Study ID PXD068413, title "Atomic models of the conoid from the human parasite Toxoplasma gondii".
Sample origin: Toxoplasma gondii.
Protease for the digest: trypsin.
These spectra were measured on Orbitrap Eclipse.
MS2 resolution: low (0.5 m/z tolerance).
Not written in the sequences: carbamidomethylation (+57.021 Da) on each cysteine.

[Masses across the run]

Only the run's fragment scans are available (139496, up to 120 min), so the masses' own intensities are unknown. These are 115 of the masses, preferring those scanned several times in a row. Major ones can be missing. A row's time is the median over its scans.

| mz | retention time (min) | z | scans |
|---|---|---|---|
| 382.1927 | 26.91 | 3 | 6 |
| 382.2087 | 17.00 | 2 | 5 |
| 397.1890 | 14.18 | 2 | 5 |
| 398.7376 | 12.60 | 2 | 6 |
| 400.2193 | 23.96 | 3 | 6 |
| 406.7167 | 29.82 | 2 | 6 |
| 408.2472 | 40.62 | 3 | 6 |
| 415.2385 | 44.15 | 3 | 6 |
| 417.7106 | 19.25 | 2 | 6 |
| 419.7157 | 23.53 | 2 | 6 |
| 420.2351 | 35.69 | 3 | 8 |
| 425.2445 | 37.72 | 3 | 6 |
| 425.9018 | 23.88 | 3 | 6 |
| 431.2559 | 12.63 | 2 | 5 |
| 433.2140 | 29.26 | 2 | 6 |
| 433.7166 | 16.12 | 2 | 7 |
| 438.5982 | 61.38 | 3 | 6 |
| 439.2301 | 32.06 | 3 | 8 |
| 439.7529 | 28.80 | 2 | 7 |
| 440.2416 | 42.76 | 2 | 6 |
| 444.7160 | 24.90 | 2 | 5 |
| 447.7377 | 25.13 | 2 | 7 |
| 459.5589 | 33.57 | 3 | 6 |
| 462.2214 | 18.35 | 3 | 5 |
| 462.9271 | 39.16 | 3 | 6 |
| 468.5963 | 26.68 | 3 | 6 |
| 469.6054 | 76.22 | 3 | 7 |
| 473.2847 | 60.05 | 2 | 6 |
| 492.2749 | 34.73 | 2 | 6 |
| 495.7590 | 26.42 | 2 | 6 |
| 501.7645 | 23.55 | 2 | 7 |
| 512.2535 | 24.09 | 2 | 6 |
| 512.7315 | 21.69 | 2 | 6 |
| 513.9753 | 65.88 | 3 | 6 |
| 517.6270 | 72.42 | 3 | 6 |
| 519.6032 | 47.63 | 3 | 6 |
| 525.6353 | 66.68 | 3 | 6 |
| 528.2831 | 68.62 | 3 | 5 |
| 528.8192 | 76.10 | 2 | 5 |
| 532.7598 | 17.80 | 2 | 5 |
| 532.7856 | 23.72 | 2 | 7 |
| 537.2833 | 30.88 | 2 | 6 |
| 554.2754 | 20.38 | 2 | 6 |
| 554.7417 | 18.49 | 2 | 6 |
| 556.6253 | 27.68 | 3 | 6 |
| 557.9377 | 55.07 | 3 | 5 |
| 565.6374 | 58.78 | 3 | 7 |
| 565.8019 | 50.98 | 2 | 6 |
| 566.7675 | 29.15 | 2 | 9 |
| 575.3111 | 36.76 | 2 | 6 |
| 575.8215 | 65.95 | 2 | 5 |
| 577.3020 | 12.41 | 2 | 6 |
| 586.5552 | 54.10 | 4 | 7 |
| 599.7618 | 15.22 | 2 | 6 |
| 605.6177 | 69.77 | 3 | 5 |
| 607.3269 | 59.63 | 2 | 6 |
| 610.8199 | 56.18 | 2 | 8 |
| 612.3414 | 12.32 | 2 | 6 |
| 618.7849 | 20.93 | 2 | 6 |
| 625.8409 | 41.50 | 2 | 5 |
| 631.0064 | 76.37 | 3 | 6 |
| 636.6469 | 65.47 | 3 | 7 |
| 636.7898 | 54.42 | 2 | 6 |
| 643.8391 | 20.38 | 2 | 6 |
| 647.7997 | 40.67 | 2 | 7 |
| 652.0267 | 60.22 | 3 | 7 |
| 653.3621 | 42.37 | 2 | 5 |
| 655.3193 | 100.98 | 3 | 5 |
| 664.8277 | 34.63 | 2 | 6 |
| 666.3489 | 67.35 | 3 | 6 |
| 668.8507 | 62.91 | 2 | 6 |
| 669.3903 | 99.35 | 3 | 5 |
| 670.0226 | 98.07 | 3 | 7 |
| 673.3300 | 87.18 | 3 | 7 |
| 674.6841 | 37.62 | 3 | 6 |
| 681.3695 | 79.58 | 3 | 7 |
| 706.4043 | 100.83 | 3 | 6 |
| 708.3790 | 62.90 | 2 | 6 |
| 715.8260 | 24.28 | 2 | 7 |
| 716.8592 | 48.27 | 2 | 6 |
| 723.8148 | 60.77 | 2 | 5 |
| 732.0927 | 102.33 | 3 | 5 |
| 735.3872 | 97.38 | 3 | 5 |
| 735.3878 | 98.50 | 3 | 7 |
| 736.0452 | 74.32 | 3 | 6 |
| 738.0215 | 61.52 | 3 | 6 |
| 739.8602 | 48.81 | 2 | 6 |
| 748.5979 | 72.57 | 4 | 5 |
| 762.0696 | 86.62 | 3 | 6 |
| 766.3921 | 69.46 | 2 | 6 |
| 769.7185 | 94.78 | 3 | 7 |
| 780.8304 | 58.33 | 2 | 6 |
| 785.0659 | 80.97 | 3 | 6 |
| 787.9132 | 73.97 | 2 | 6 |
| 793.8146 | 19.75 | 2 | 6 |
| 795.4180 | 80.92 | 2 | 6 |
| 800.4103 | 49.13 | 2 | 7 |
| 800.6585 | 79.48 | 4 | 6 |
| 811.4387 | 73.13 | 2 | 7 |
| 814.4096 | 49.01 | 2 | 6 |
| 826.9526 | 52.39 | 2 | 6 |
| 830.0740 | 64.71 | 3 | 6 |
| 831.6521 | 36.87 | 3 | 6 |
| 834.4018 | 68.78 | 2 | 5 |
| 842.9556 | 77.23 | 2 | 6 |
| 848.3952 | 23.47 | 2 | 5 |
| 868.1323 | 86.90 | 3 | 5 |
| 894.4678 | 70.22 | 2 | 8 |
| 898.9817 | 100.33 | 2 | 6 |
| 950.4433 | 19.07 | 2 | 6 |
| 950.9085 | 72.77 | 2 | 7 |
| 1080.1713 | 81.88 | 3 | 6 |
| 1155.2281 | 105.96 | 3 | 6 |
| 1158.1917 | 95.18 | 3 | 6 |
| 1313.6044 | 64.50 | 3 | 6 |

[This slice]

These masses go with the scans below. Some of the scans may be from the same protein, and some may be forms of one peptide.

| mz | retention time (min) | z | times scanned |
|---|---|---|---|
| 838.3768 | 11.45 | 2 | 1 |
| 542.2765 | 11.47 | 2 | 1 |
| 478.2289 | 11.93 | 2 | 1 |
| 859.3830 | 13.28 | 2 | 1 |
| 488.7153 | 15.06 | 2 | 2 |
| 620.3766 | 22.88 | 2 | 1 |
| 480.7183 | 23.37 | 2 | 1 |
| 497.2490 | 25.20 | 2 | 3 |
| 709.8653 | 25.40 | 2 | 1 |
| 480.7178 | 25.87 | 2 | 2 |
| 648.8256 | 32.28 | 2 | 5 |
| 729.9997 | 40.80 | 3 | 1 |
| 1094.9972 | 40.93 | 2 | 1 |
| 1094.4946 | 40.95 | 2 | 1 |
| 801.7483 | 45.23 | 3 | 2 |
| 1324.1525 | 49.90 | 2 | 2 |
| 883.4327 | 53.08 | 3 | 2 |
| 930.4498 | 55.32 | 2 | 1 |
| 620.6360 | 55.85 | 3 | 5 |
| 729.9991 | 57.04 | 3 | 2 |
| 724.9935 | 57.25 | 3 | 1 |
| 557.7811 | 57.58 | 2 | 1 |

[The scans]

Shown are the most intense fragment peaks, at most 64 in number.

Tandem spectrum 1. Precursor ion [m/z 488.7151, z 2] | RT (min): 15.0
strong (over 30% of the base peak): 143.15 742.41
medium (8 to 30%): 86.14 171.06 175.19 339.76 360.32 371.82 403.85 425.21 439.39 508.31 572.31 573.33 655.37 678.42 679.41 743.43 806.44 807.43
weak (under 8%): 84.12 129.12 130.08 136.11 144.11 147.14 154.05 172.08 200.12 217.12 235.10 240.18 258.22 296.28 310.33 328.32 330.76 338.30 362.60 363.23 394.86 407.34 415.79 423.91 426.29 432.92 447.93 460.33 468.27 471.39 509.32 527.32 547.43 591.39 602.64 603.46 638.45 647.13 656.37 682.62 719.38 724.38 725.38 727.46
Peptide: GLSM[+15.9949]M[+15.9949]SYR, firm, 99%
From: Uncharacterized protein (TGME49_252630, A0A125YXK6)
Fragment assignments: 86.14 -> imm. L/I; 136.11 -> imm. Y; 143.15 -> a2; 171.06 -> b2; 175.19 -> y1; 240.18 -> b3-H2O; 258.22 -> b3; 338.30 -> y2; 360.32 -> y5^2; 403.85 -> y6^2; 407.34 -> y3-H2O; 425.21 -> y3; 426.29 -> y3 M+1; 572.31 -> y4; 573.33 -> y4 M+1; 719.38 -> y5; 806.44 -> y6; 807.43 -> y6 M+1

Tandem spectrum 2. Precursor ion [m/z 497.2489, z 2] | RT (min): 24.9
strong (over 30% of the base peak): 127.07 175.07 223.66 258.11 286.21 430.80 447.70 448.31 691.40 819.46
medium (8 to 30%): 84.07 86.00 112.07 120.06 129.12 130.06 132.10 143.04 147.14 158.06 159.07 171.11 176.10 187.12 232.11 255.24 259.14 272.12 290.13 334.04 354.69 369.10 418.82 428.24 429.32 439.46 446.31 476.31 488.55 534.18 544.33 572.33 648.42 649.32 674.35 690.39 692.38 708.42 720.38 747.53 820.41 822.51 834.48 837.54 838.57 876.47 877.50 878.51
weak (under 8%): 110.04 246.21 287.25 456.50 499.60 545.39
Peptide: unidentified

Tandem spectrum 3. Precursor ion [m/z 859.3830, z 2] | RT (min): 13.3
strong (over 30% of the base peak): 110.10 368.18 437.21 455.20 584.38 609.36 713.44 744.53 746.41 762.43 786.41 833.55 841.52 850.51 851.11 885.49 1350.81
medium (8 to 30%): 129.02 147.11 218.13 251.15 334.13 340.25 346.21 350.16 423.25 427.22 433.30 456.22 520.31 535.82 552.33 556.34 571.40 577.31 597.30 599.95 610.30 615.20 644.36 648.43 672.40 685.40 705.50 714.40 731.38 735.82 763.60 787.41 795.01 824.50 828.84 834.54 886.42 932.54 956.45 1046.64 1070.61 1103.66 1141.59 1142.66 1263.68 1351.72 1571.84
Peptide: [+42.0106]-STHSCGNVAGGAGSSGAAK, firm, 99%
From: Uncharacterized protein (TGME49_252630, A0A125YXK6)
Fragment assignments: 110.10 -> imm. H; 147.11 -> y1; 218.13 -> y2; 340.25 -> a3; 346.21 -> y4; 350.16 -> b3-H2O; 368.18 -> b3; 427.22 -> a4; 433.30 -> y5; 437.21 -> b4-H2O; 455.20 -> b4; 456.22 -> b4 M+1; 520.31 -> y6; 535.82 -> b11^2; 552.33 -> y14^2; 571.40 -> b12^2; 577.31 -> y7; 597.30 -> b5-H2O; 599.95 -> b13^2; 615.20 -> b5; 644.36 -> a6; 648.43 -> y8; 672.40 -> b6; 705.50 -> y9; 744.53 -> y17^2; 762.43 -> y10; 763.60 -> y10 M+1; 786.41 -> b7; 787.41 -> b7 M+1; 795.01 -> y18^2; 833.55 -> y11; 834.54 -> y11 M+1; 850.51 -> precursor-H2O^2; 885.49 -> b8; 886.42 -> b8 M+1; 932.54 -> y12; 956.45 -> b9; 1046.64 -> y13; 1070.61 -> b11; 1103.66 -> y14; 1141.59 -> b12; 1142.66 -> b12 M+1; 1263.68 -> y15; 1350.81 -> y16; 1351.72 -> y16 M+1; 1571.84 -> b18 or y18-NH3

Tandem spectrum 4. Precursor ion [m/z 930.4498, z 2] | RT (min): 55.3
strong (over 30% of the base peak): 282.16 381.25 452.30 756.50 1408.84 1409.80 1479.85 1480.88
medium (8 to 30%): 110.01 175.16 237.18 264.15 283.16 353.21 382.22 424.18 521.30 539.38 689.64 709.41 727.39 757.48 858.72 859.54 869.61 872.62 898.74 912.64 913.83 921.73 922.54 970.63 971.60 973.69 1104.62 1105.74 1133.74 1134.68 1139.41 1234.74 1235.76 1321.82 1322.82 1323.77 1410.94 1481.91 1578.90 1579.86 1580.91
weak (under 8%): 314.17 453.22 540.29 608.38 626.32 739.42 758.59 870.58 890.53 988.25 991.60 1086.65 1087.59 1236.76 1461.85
Peptide: SGHVASSTYTLPSSYFR, firm, 99%
From: Signal peptidase complex subunit 3 (TGME49_300060, A0A125YZH4)
Fragment assignments: 175.16 -> y1; 264.15 -> b3-H2O; 282.16 -> b3; 353.21 -> a4; 381.25 -> b4; 382.22 -> b4 M+1; 452.30 -> b5; 453.22 -> b5 M+1; 521.30 -> b6-H2O; 539.38 -> b6; 608.38 -> b7-H2O; 626.32 -> b7; 709.41 -> b8-H2O; 727.39 -> b8; 739.42 -> y6-NH3; 756.50 -> y6; 757.48 -> y6 M+1; 858.72 -> y15^2; 869.61 -> y7; 870.58 -> y7 M+1; 890.53 -> b9; 921.73 -> precursor-H2O^2; 970.63 -> y8; 971.60 -> y8 M+1; 991.60 -> b10; 1086.65 -> b11-H2O; 1087.59 -> b11-NH3; 1104.62 -> b11; 1105.74 -> b11 M+1; 1133.74 -> y9; 1134.68 -> y9 M+1; 1234.74 -> y10; 1235.76 -> y10 M+1; 1321.82 -> y11; 1322.82 -> y11 M+1; 1408.84 -> y12; 1409.80 -> y12 M+1; 1461.85 -> y13-H2O; 1479.85 -> y13; 1480.88 -> y13 M+1; 1578.90 -> y14

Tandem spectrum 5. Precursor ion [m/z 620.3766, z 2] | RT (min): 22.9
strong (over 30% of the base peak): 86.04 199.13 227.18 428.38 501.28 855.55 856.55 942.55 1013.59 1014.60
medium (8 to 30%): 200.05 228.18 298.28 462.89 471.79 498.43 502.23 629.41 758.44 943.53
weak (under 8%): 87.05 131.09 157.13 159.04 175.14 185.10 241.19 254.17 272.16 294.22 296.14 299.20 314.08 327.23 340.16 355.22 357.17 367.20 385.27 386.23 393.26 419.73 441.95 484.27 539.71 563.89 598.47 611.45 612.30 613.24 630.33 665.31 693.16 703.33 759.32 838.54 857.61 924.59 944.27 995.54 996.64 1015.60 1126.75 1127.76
Peptide: unidentified

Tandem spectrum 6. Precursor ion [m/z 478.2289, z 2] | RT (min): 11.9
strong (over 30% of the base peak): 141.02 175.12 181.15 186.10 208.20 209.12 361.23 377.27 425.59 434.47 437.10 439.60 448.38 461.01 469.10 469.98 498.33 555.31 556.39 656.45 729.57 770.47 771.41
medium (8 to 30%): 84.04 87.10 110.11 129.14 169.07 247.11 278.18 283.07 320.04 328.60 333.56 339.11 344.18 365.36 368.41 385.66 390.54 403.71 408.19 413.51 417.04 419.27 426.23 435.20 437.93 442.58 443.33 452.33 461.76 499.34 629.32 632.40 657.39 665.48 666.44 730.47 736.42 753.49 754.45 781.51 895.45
Peptide: ANNTGHWR, firm, 99%
From: Uncharacterized protein (TGME49_252630, A0A125YXK6)
Fragment assignments: 110.11 -> imm. H; 169.07 -> b2-NH3; 175.12 -> y1; 186.10 -> b2; 278.18 -> y4^2; 283.07 -> b3-NH3; 344.18 -> y2-NH3; 361.23 -> y2; 469.10 -> precursor-H2O^2; 498.33 -> y3; 555.31 -> y4; 556.39 -> y4 M+1; 656.45 -> y5; 657.39 -> y5 M+1; 770.47 -> y6; 771.41 -> y6 M+1; 781.51 -> b7

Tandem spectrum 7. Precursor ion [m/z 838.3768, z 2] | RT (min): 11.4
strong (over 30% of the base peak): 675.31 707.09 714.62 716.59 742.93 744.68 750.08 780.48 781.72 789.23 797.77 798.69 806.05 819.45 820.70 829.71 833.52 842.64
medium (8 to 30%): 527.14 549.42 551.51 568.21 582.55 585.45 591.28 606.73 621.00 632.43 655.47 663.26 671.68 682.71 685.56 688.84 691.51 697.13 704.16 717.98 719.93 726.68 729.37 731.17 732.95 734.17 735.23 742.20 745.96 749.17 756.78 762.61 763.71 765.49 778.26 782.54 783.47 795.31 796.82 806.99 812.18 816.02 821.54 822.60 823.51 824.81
Peptide: STHSCGNVAGGAGSSGAAK, good, 90%
From: Uncharacterized protein (TGME49_252630, A0A125YXK6)
Fragment assignments: 744.68 -> y17^2 or b7; 762.61 -> y10; 829.71 -> precursor-H2O^2; 833.52 -> y11

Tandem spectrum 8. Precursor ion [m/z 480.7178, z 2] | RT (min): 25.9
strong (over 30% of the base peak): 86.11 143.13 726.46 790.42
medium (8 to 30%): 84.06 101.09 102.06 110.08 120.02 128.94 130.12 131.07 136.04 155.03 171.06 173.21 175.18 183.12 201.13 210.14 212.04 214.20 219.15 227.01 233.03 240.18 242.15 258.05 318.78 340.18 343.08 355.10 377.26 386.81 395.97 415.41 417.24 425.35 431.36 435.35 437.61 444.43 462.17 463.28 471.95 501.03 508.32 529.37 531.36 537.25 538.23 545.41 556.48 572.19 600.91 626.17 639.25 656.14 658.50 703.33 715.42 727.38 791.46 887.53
Peptide: GLSMM[+15.9949]SYR, tentative, 50% or GLSM[+15.9949]MSYR, tentative, 50%
Localization is not certain.
From: Uncharacterized protein (TGME49_252630, A0A125YXK6)
Fragment assignments, assuming the first: 86.11 -> imm. L/I; 136.04 -> imm. Y; 143.13 -> a2; 171.06 -> b2; 175.18 -> y1; 240.18 -> b3-H2O; 258.05 -> b3; 425.35 -> y3; 471.95 -> precursor-H2O^2; 572.19 -> y4; 703.33 -> y5; 790.42 -> y6; 791.46 -> y6 M+1

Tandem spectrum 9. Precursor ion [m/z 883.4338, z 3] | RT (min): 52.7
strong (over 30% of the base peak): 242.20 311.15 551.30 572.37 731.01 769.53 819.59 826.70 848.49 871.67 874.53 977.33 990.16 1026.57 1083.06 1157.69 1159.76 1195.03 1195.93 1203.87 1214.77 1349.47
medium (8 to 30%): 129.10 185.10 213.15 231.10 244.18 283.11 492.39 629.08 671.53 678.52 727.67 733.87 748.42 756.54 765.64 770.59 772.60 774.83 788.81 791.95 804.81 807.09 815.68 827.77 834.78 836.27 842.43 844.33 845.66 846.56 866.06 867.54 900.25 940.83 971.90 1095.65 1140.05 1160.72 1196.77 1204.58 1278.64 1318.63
Peptide: unidentified

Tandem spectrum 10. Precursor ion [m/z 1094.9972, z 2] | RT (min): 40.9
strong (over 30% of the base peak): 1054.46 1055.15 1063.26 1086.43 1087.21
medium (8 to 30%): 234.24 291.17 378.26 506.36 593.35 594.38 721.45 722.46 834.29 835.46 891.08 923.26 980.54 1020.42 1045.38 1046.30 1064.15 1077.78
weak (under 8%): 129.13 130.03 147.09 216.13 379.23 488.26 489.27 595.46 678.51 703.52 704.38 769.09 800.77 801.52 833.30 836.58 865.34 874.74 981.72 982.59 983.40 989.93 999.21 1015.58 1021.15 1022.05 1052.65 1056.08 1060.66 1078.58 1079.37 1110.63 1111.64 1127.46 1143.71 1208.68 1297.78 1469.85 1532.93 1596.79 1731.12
Peptide: QTDDEM[+15.9949]RSVEFLQSQSGSK selected as M+1, good, 90% or QTDDEM[+15.9949]RSVEFLQ[+0.9840]SQSGSK, speculative, 5%
The extra dalton could be deamidation or an isotope peak.
From: Uncharacterized protein (TGME49_252630, A0A125YXK6)
Fragment assignments, assuming the first: 129.13 -> y1-H2O; 147.09 -> y1; 216.13 -> y2-H2O; 234.24 -> y2; 291.17 -> y3; 378.26 -> y4; 379.23 -> y4 M+1; 488.26 -> y5-H2O; 489.27 -> y5-NH3; 506.36 -> y5; 593.35 -> y6; 703.52 -> y7-H2O; 704.38 -> y7-NH3; 721.45 -> y7; 834.29 -> y8; 835.46 -> y8 M+1; 1086.43 -> precursor-NH3^2; 1110.63 -> y10

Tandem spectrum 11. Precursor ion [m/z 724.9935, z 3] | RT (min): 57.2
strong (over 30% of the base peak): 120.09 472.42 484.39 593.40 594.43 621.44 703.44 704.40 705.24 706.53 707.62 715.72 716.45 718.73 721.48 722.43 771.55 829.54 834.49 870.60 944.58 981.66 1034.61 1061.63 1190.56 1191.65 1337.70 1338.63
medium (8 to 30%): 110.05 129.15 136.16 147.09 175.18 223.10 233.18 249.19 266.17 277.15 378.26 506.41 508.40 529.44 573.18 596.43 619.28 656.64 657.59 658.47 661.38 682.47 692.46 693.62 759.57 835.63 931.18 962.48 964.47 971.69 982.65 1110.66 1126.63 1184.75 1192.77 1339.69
Peptide: Q[+0.9840]TDDEMRSVEFLQSQSGSK, good, 95%
From: Uncharacterized protein (TGME49_252630, A0A125YXK6)
Fragment assignments: 120.09 -> imm. F; 129.15 -> y1-H2O; 147.09 -> y1; 378.26 -> y4; 506.41 -> y5; 573.18 -> b5-NH3; 593.40 -> y6; 594.43 -> y6 M+1; 661.38 -> b11-H2O^2; 682.47 -> y18^3; 721.48 -> y7; 722.43 -> y7 M+1; 834.49 -> y8; 835.63 -> y8 M+1; 964.47 -> b8; 981.66 -> y9; 982.65 -> y9 M+1; 1110.66 -> y10

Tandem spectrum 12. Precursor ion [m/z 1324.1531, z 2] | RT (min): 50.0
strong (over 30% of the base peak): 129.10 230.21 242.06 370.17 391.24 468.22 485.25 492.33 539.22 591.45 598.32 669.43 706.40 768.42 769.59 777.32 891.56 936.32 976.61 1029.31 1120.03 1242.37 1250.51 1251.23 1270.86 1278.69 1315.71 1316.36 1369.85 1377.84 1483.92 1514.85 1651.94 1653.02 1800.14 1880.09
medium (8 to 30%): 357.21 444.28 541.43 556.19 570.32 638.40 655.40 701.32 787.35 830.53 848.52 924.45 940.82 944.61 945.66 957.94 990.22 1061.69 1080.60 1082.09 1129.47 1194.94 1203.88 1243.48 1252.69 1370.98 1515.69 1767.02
Peptide: LQQDLAVIDHHVNSTQAADVTKDE, firm, 99%
From: Uncharacterized protein (TGME49_252630, A0A125YXK6)
Fragment assignments: 242.06 -> b2; 370.17 -> b3; 391.24 -> y3; 468.22 -> b4-NH3; 485.25 -> b4; 492.33 -> y4; 570.32 -> a5; 591.45 -> y5; 598.32 -> b5; 669.43 -> b6; 706.40 -> y6; 768.42 -> b7; 777.32 -> y7; 830.53 -> y8-H2O; 848.52 -> y8; 936.32 -> b17^2; 940.82 -> y17^2; 976.61 -> y9; 990.22 -> y18^2; 1029.31 -> b19^2; 1082.09 -> y20^2; 1129.47 -> b21^2; 1194.94 -> y22-H2O^2; 1203.88 -> y22^2; 1252.69 -> b11-H2O; 1270.86 -> b11; 1278.69 -> y12; 1369.85 -> b12; 1370.98 -> b12 M+1; 1377.84 -> y13; 1483.92 -> b13; 1514.85 -> y14; 1515.69 -> y14 M+1; 1651.94 -> y15; 1653.02 -> y15 M+1; 1767.02 -> y16; 1800.14 -> b16; 1880.09 -> y17

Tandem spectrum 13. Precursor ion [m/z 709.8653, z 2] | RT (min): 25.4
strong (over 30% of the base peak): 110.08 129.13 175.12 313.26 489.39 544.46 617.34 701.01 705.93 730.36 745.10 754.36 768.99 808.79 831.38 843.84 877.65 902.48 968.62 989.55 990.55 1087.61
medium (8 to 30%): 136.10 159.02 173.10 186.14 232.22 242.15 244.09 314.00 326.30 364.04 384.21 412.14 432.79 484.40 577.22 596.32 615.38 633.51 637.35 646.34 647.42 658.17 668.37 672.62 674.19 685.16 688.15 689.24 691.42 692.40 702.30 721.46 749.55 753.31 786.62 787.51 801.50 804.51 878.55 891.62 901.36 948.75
Peptide: ATSAVSATLQQGER, firm, 99%
From: AP2 domain transcription factor AP2XII-4 (AP2XII4, A0A125YU40)
Fragment assignments: 173.10 -> b2; 175.12 -> y1; 232.22 -> a3; 242.15 -> b3-H2O; 313.26 -> b4-H2O; 412.14 -> b5-H2O; 489.39 -> y4; 617.34 -> y5; 701.01 -> precursor-H2O^2; 730.36 -> y6; 831.38 -> y7; 902.48 -> y8; 989.55 -> y9; 990.55 -> y9 M+1

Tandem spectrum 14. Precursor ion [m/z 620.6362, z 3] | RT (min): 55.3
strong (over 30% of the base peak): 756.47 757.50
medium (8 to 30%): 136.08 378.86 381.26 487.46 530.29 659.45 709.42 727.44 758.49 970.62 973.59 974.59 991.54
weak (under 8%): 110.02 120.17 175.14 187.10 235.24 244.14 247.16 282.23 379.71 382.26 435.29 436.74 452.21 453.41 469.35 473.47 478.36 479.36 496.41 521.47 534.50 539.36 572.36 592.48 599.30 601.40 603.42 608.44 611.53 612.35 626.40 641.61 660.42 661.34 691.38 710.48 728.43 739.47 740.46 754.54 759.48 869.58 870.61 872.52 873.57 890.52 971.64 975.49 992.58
The same neutral mass as scan 4, at another charge and at about the same time. The peaks in common include scan 4's b7, b8, b9, b10, y1, y6, y7 and y8.
Peptide: SGHVASSTYTLPSSYFR, firm, 99%
From: Signal peptidase complex subunit 3 (TGME49_300060, A0A125YZH4)
Fragment assignments: 120.17 -> imm. F; 136.08 -> imm. Y; 175.14 -> y1; 282.23 -> b3; 378.86 -> y6^2; 381.26 -> b4; 382.26 -> b4 M+1; 487.46 -> b10-H2O^2; 496.41 -> b10^2; 539.36 -> b6; 572.36 -> y4; 601.40 -> b12^2; 626.40 -> b7; 659.45 -> y5; 660.42 -> y5 M+1; 709.42 -> b8-H2O; 710.48 -> b8-H2O M+1; 727.44 -> b8; 728.43 -> b8 M+1; 739.47 -> y6-NH3; 756.47 -> y6; 757.50 -> y6 M+1; 869.58 -> y7; 870.61 -> y7 M+1; 872.52 -> b9-H2O; 890.52 -> b9; 970.62 -> y8; 971.64 -> y8 M+1; 973.59 -> b10-H2O; 974.59 -> b10-H2O M+1; 991.54 -> b10; 992.58 -> b10 M+1

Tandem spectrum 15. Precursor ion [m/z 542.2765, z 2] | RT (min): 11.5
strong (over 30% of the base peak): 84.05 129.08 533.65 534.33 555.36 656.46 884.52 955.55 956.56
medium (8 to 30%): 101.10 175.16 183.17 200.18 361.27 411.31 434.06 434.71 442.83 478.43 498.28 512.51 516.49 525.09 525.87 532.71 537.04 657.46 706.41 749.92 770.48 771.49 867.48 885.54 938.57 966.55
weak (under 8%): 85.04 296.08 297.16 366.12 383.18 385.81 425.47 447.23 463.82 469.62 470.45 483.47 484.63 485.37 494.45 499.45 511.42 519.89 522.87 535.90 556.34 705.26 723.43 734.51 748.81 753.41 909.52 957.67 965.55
Compared with scan 6, this peptide measures about 128.10 Da heavier. Recurring here: that scan's y1, y2, y3, y4, y5 and y6. Moved by the same mass: scan 6's b7 to 909.52 (b8 here).
Peptide: KANNTGHWR, firm, 99%
From: Uncharacterized protein (TGME49_252630, A0A125YXK6)
Fragment assignments: 101.10 -> a1; 175.16 -> y1; 183.17 -> b2-NH3; 200.18 -> b2; 297.16 -> b3-NH3; 361.27 -> y2; 385.81 -> y6^2; 411.31 -> b4-NH3; 442.83 -> y7^2; 478.43 -> y8^2; 498.28 -> y3; 511.42 -> b5-H2O; 533.65 -> precursor-H2O^2; 555.36 -> y4; 556.34 -> y4 M+1; 656.46 -> y5; 657.46 -> y5 M+1; 706.41 -> b7-NH3; 723.43 -> b7; 753.41 -> y6-NH3; 770.48 -> y6; 771.49 -> y6 M+1; 867.48 -> y7-NH3; 884.52 -> y7; 885.54 -> y7 M+1; 909.52 -> b8; 938.57 -> y8-NH3; 955.55 -> y8; 956.56 -> y8 M+1

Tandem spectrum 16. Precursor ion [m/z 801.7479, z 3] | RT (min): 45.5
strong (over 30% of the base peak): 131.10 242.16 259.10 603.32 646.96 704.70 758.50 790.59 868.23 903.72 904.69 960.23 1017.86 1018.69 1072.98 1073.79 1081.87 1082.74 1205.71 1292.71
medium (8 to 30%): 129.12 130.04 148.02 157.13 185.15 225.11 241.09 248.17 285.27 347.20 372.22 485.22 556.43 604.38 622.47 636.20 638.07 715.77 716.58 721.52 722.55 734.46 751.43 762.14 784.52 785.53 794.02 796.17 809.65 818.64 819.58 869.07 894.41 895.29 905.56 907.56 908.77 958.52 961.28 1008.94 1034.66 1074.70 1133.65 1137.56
Compared with scan 12, this peptide measures about 244.07 Da lighter. The peaks in common include scan 12's b2 and b4. Shifted by that mass, divided by the ion's charge: that scan's y4 to 248.17 (y2 here), y5 to 347.20 (y3 here), y12 to 1034.66 (y10 here), y17^2 to 818.64 (y15^2 here), y18^2 to 868.23 (y16^2 here).
Peptide: LQQDLAVIDHHVNSTQAADVTK, firm, 99%
From: Uncharacterized protein (TGME49_252630, A0A125YXK6)
Fragment assignments: 129.12 -> y1-H2O; 225.11 -> b2-NH3; 242.16 -> b2; 248.17 -> y2; 347.20 -> y3; 485.22 -> b4; 636.20 -> y12^2 or b11^2; 704.70 -> y13^2; 721.52 -> y20^3; 751.43 -> b7-NH3; 762.14 -> y14^2; 796.17 -> precursor-H2O^3; 809.65 -> y15-H2O^2; 818.64 -> y15^2; 868.23 -> y16^2; 903.72 -> y17^2; 960.23 -> y18^2; 1017.86 -> y19^2; 1034.66 -> y10; 1081.87 -> y20^2; 1133.65 -> y11 or b10

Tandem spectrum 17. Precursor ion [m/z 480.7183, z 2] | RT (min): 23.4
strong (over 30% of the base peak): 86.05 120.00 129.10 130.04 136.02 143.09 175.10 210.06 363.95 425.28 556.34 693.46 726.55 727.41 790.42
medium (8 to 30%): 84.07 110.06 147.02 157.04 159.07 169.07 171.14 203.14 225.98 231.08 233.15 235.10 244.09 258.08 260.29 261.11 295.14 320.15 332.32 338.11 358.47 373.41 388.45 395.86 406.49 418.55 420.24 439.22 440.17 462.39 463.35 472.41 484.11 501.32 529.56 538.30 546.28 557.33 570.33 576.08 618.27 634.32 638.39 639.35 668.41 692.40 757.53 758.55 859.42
Compared with scan 1, this peptide measures about 15.99 Da lighter. The peaks in common include scan 1's b2, b3, y1, y2 and y3. Moved by the same mass, divided by the ion's charge: that scan's y4 to 556.34, y6 to 790.42, y6^2 to 395.86.
Peptide: GLSM[+15.9949]MSYR, firm, 98%
From: Uncharacterized protein (TGME49_252630, A0A125YXK6)
Fragment assignments: 86.05 -> imm. L/I; 136.02 -> imm. Y; 143.09 -> a2; 171.14 -> b2; 175.10 -> y1; 258.08 -> b3; 338.11 -> y2; 395.86 -> y6^2; 425.28 -> y3; 538.30 -> y4-H2O; 556.34 -> y4; 557.33 -> y4 M+1; 790.42 -> y6

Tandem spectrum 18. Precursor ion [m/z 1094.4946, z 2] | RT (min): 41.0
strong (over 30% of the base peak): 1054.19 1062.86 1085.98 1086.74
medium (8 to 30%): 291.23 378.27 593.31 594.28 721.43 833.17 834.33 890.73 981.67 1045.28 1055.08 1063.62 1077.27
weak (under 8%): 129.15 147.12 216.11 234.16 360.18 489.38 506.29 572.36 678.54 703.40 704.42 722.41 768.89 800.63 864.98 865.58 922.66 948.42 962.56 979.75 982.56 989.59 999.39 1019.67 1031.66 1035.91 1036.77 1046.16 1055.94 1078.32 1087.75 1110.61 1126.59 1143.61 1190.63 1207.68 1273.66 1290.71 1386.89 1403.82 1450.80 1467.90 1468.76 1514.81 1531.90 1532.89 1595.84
Compared with scan 11, this peptide measures about 15.02 Da heavier. Recurring here: scan 11's y1, y4, y5, y6, y7, y9 and y10.
Peptide: QTDDEM[+15.9949]RSVEFLQSQSGSK, firm, 99%
From: Uncharacterized protein (TGME49_252630, A0A125YXK6)
Fragment assignments: 129.15 -> y1-H2O; 147.12 -> y1; 216.11 -> y2-H2O; 234.16 -> y2; 291.23 -> y3; 360.18 -> y4-H2O; 378.27 -> y4; 489.38 -> y5-NH3; 506.29 -> y5; 572.36 -> b5-NH3; 593.31 -> y6; 594.28 -> y6 M+1; 703.40 -> y7-H2O; 704.42 -> y7-NH3; 721.43 -> y7; 722.41 -> y7 M+1; 800.63 -> y14^2; 864.98 -> y15^2; 922.66 -> y16^2; 981.67 -> y9; 982.56 -> y9 M+1; 1085.98 -> precursor-H2O^2; 1110.61 -> y10; 1190.63 -> b10-NH3; 1207.68 -> b10; 1450.80 -> b12-NH3; 1595.84 -> b13

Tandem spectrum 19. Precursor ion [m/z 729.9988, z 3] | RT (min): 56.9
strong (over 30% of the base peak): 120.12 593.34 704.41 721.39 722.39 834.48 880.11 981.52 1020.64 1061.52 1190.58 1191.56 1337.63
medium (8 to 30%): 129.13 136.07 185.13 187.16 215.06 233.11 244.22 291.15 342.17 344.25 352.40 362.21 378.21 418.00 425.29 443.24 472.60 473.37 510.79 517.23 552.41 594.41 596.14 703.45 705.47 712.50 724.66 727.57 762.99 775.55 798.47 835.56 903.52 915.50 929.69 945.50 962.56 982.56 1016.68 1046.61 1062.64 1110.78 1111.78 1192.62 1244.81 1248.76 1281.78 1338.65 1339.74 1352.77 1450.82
The same neutral mass as scan 18, in a different charge state, but 16 min later. Recurring here: scan 18's y3, y4, y6, y7 and y9.
Peptide: QTDDEM[+15.9949]RSVEFLQSQSGSK, good, 90%
From: Uncharacterized protein (TGME49_252630, A0A125YXK6)
Fragment assignments: 120.12 -> imm. F; 129.13 -> y1-H2O; 291.15 -> y3; 378.21 -> y4; 418.00 -> y8^2; 443.24 -> b4-NH3; 593.34 -> y6; 594.41 -> y6 M+1; 703.45 -> y7-H2O; 704.41 -> y7-NH3; 705.47 -> y7-NH3 M+1; 721.39 -> y7; 722.39 -> y7 M+1; 798.47 -> b13^2; 834.48 -> y8; 835.56 -> y8 M+1; 981.52 -> y9; 982.56 -> y9 M+1

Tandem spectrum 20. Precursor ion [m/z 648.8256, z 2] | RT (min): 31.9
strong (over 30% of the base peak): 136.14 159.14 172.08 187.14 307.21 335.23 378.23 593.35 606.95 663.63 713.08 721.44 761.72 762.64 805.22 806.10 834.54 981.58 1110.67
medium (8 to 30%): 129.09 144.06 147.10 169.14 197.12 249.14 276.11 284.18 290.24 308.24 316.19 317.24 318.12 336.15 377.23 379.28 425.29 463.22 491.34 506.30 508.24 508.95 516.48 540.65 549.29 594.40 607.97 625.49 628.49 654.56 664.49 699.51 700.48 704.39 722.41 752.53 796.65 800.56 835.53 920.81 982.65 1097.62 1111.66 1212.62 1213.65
Against scan 11, this peptide measures about 876.32 Da lighter. The peaks in common include that scan's y1, y4, y5, y6, y7, y8, y9 and y10.
Peptide: SVEFLQSQSGSK, firm, 99%
From: Uncharacterized protein (TGME49_252630, A0A125YXK6)
Fragment assignments: 129.09 -> y1-H2O; 147.10 -> y1; 159.14 -> a2; 169.14 -> b2-H2O; 187.14 -> b2; 316.19 -> b3; 378.23 -> y4; 379.28 -> y4 M+1; 463.22 -> b4; 491.34 -> y9^2; 506.30 -> y5; 593.35 -> y6; 594.40 -> y6 M+1; 704.39 -> b6; 721.44 -> y7; 834.54 -> y8; 835.53 -> y8 M+1; 981.58 -> y9; 982.65 -> y9 M+1; 1110.67 -> y10; 1111.66 -> y10 M+1

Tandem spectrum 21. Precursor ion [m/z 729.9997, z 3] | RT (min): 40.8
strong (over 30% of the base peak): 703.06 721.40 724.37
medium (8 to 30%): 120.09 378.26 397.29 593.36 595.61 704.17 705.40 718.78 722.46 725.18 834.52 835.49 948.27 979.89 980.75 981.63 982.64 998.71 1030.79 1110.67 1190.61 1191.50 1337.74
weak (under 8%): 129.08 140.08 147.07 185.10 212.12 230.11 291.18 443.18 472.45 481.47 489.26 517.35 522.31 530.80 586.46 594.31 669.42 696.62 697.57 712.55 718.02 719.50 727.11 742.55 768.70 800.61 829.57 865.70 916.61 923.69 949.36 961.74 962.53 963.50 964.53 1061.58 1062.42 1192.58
The same neutral mass as scan 18, at another charge and at about the same time. Shared peaks include that scan's y1, y3, y4, y6, y7, y10 and y14^2.
Peptide: QTDDEM[+15.9949]RSVEFLQSQSGSK, firm, 99%
From: Uncharacterized protein (TGME49_252630, A0A125YXK6)
Fragment assignments: 120.09 -> imm. F; 129.08 -> y1-H2O; 147.07 -> y1; 212.12 -> b2-H2O; 230.11 -> b2; 291.18 -> y3; 378.26 -> y4; 443.18 -> b4-NH3; 489.26 -> y5-NH3; 530.80 -> b9-H2O^2; 593.36 -> y6; 594.31 -> y6 M+1; 718.02 -> y13-H2O^2; 721.40 -> y7; 722.46 -> y7 M+1; 724.37 -> precursor-H2O^3; 727.11 -> y13^2; 800.61 -> y14^2; 834.52 -> y8; 835.49 -> y8 M+1; 979.89 -> y17^2; 1030.79 -> y18^2; 1110.67 -> y10

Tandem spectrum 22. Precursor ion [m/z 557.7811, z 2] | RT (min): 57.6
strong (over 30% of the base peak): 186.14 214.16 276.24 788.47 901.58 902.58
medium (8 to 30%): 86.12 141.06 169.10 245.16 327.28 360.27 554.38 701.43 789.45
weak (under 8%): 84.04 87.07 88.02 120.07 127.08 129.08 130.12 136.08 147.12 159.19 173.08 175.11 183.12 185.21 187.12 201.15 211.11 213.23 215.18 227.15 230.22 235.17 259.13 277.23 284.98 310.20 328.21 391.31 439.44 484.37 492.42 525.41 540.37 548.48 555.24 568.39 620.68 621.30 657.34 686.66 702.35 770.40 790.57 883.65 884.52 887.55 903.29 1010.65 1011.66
Peptide: NVLSFYDTR, firm, 99%
From: Uncharacterized protein (TGME49_252630, A0A125YXK6)
Fragment assignments: 86.12 -> imm. L/I; 120.07 -> imm. F; 136.08 -> imm. Y; 175.11 -> y1; 186.14 -> a2; 214.16 -> b2; 259.13 -> y2-NH3; 276.24 -> y2; 310.20 -> b3-NH3; 327.28 -> b3; 391.31 -> y3; 554.38 -> y4; 555.24 -> y4 M+1; 701.43 -> y5; 702.35 -> y5 M+1; 770.40 -> y6-H2O; 788.47 -> y6; 789.45 -> y6 M+1; 901.58 -> y7; 902.58 -> y7 M+1

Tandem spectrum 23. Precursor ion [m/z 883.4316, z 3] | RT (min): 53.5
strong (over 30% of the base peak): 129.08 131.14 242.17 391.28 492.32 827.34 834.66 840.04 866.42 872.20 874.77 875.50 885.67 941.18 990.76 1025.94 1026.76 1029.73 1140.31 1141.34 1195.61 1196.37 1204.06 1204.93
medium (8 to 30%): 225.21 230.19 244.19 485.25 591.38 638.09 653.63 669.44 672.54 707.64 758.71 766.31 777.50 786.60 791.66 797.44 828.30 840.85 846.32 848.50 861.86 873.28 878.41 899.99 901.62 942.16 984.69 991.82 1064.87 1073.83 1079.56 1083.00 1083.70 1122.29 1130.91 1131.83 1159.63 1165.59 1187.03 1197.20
Against scan 12, the neutral mass is about 0.98 Da heavier. Recurring here: scan 12's b19^2, y3, y4, y5, y7, y8, y17^2 and y22^2.
Peptide: LQQDLAVIDHHVN[+0.9840]STQAADVTKDE, fair, 65% or LQQDLAVIDHHVNSTQ[+0.9840]AADVTKDE, speculative, 30%
Localization is not certain.
From: Uncharacterized protein (TGME49_252630, A0A125YXK6)
Fragment assignments, assuming the first: 225.21 -> b2-NH3; 242.17 -> b2; 391.28 -> y3; 485.25 -> b4; 492.32 -> y4; 591.38 -> y5; 669.44 -> b6; 758.71 -> y14^2; 777.50 -> y7; 786.60 -> b14^2; 827.34 -> y15^2; 834.66 -> b23^3; 848.50 -> y8; 941.18 -> y17^2; 990.76 -> y18^2; 1025.94 -> y19^2; 1029.73 -> b19^2; 1073.83 -> y20-H2O^2; 1083.00 -> y20^2; 1140.31 -> y21^2; 1204.06 -> y22^2

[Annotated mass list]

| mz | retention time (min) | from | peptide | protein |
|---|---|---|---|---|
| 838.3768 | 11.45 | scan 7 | STHSCGNVAGGAGSSGAAK | Uncharacterized protein (A0A125YXK6) |
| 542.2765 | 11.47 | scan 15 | KANNTGHWR | Uncharacterized protein (A0A125YXK6) |
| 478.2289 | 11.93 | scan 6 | ANNTGHWR | Uncharacterized protein (A0A125YXK6) |
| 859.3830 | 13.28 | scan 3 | [+42.0106]-STHSCGNVAGGAGSSGAAK | Uncharacterized protein (A0A125YXK6) |
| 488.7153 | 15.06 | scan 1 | GLSM[+15.9949]M[+15.9949]SYR | Uncharacterized protein (A0A125YXK6) |
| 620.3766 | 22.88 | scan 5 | unlabelled | - |
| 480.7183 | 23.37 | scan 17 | GLSM[+15.9949]MSYR | Uncharacterized protein (A0A125YXK6) |
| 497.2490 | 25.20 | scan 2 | unlabelled | - |
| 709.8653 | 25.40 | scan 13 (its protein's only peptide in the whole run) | ATSAVSATLQQGER | AP2XII4 (rests on one peptide) |
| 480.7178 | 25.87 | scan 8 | GLSMM[+15.9949]SYR (site uncertain) | Uncharacterized protein (A0A125YXK6) |
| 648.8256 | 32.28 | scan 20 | SVEFLQSQSGSK | Uncharacterized protein (A0A125YXK6) |
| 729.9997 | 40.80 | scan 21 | QTDDEM[+15.9949]RSVEFLQSQSGSK | Uncharacterized protein (A0A125YXK6) |
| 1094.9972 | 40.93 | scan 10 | QTDDEM[+15.9949]RSVEFLQSQSGSK selected as M+1 | Uncharacterized protein (A0A125YXK6) |
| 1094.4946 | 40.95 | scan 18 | QTDDEM[+15.9949]RSVEFLQSQSGSK | Uncharacterized protein (A0A125YXK6) |
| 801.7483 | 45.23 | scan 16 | LQQDLAVIDHHVNSTQAADVTK | Uncharacterized protein (A0A125YXK6) |
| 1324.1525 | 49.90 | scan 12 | LQQDLAVIDHHVNSTQAADVTKDE | Uncharacterized protein (A0A125YXK6) |
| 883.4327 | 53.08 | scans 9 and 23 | LQQDLAVIDHHVN[+0.9840]STQAADVTKDE (site uncertain) | Uncharacterized protein (A0A125YXK6) |
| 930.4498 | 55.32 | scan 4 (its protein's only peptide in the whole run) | SGHVASSTYTLPSSYFR | Signal peptidase complex subunit 3 (A0A125YZH4) (rests on one peptide) |
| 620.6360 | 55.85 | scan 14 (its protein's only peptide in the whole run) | SGHVASSTYTLPSSYFR | Signal peptidase complex subunit 3 (A0A125YZH4) (rests on one peptide) |
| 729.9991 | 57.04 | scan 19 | QTDDEM[+15.9949]RSVEFLQSQSGSK | Uncharacterized protein (A0A125YXK6) |
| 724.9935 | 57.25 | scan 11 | Q[+0.9840]TDDEMRSVEFLQSQSGSK | Uncharacterized protein (A0A125YXK6) |
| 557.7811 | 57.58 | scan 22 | NVLSFYDTR | Uncharacterized protein (A0A125YXK6) |

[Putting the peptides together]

- Scans 1, 3, 6, 7, 8, 10, 11, 12, 15, 16, 17, 18, 19, 20, 21, 22 and 23: 9 peptides of Uncharacterized protein (TGME49_252630, A0A125YXK6). These scans cover residues 2-20, 34-41 and 76-136 of its 136 residues.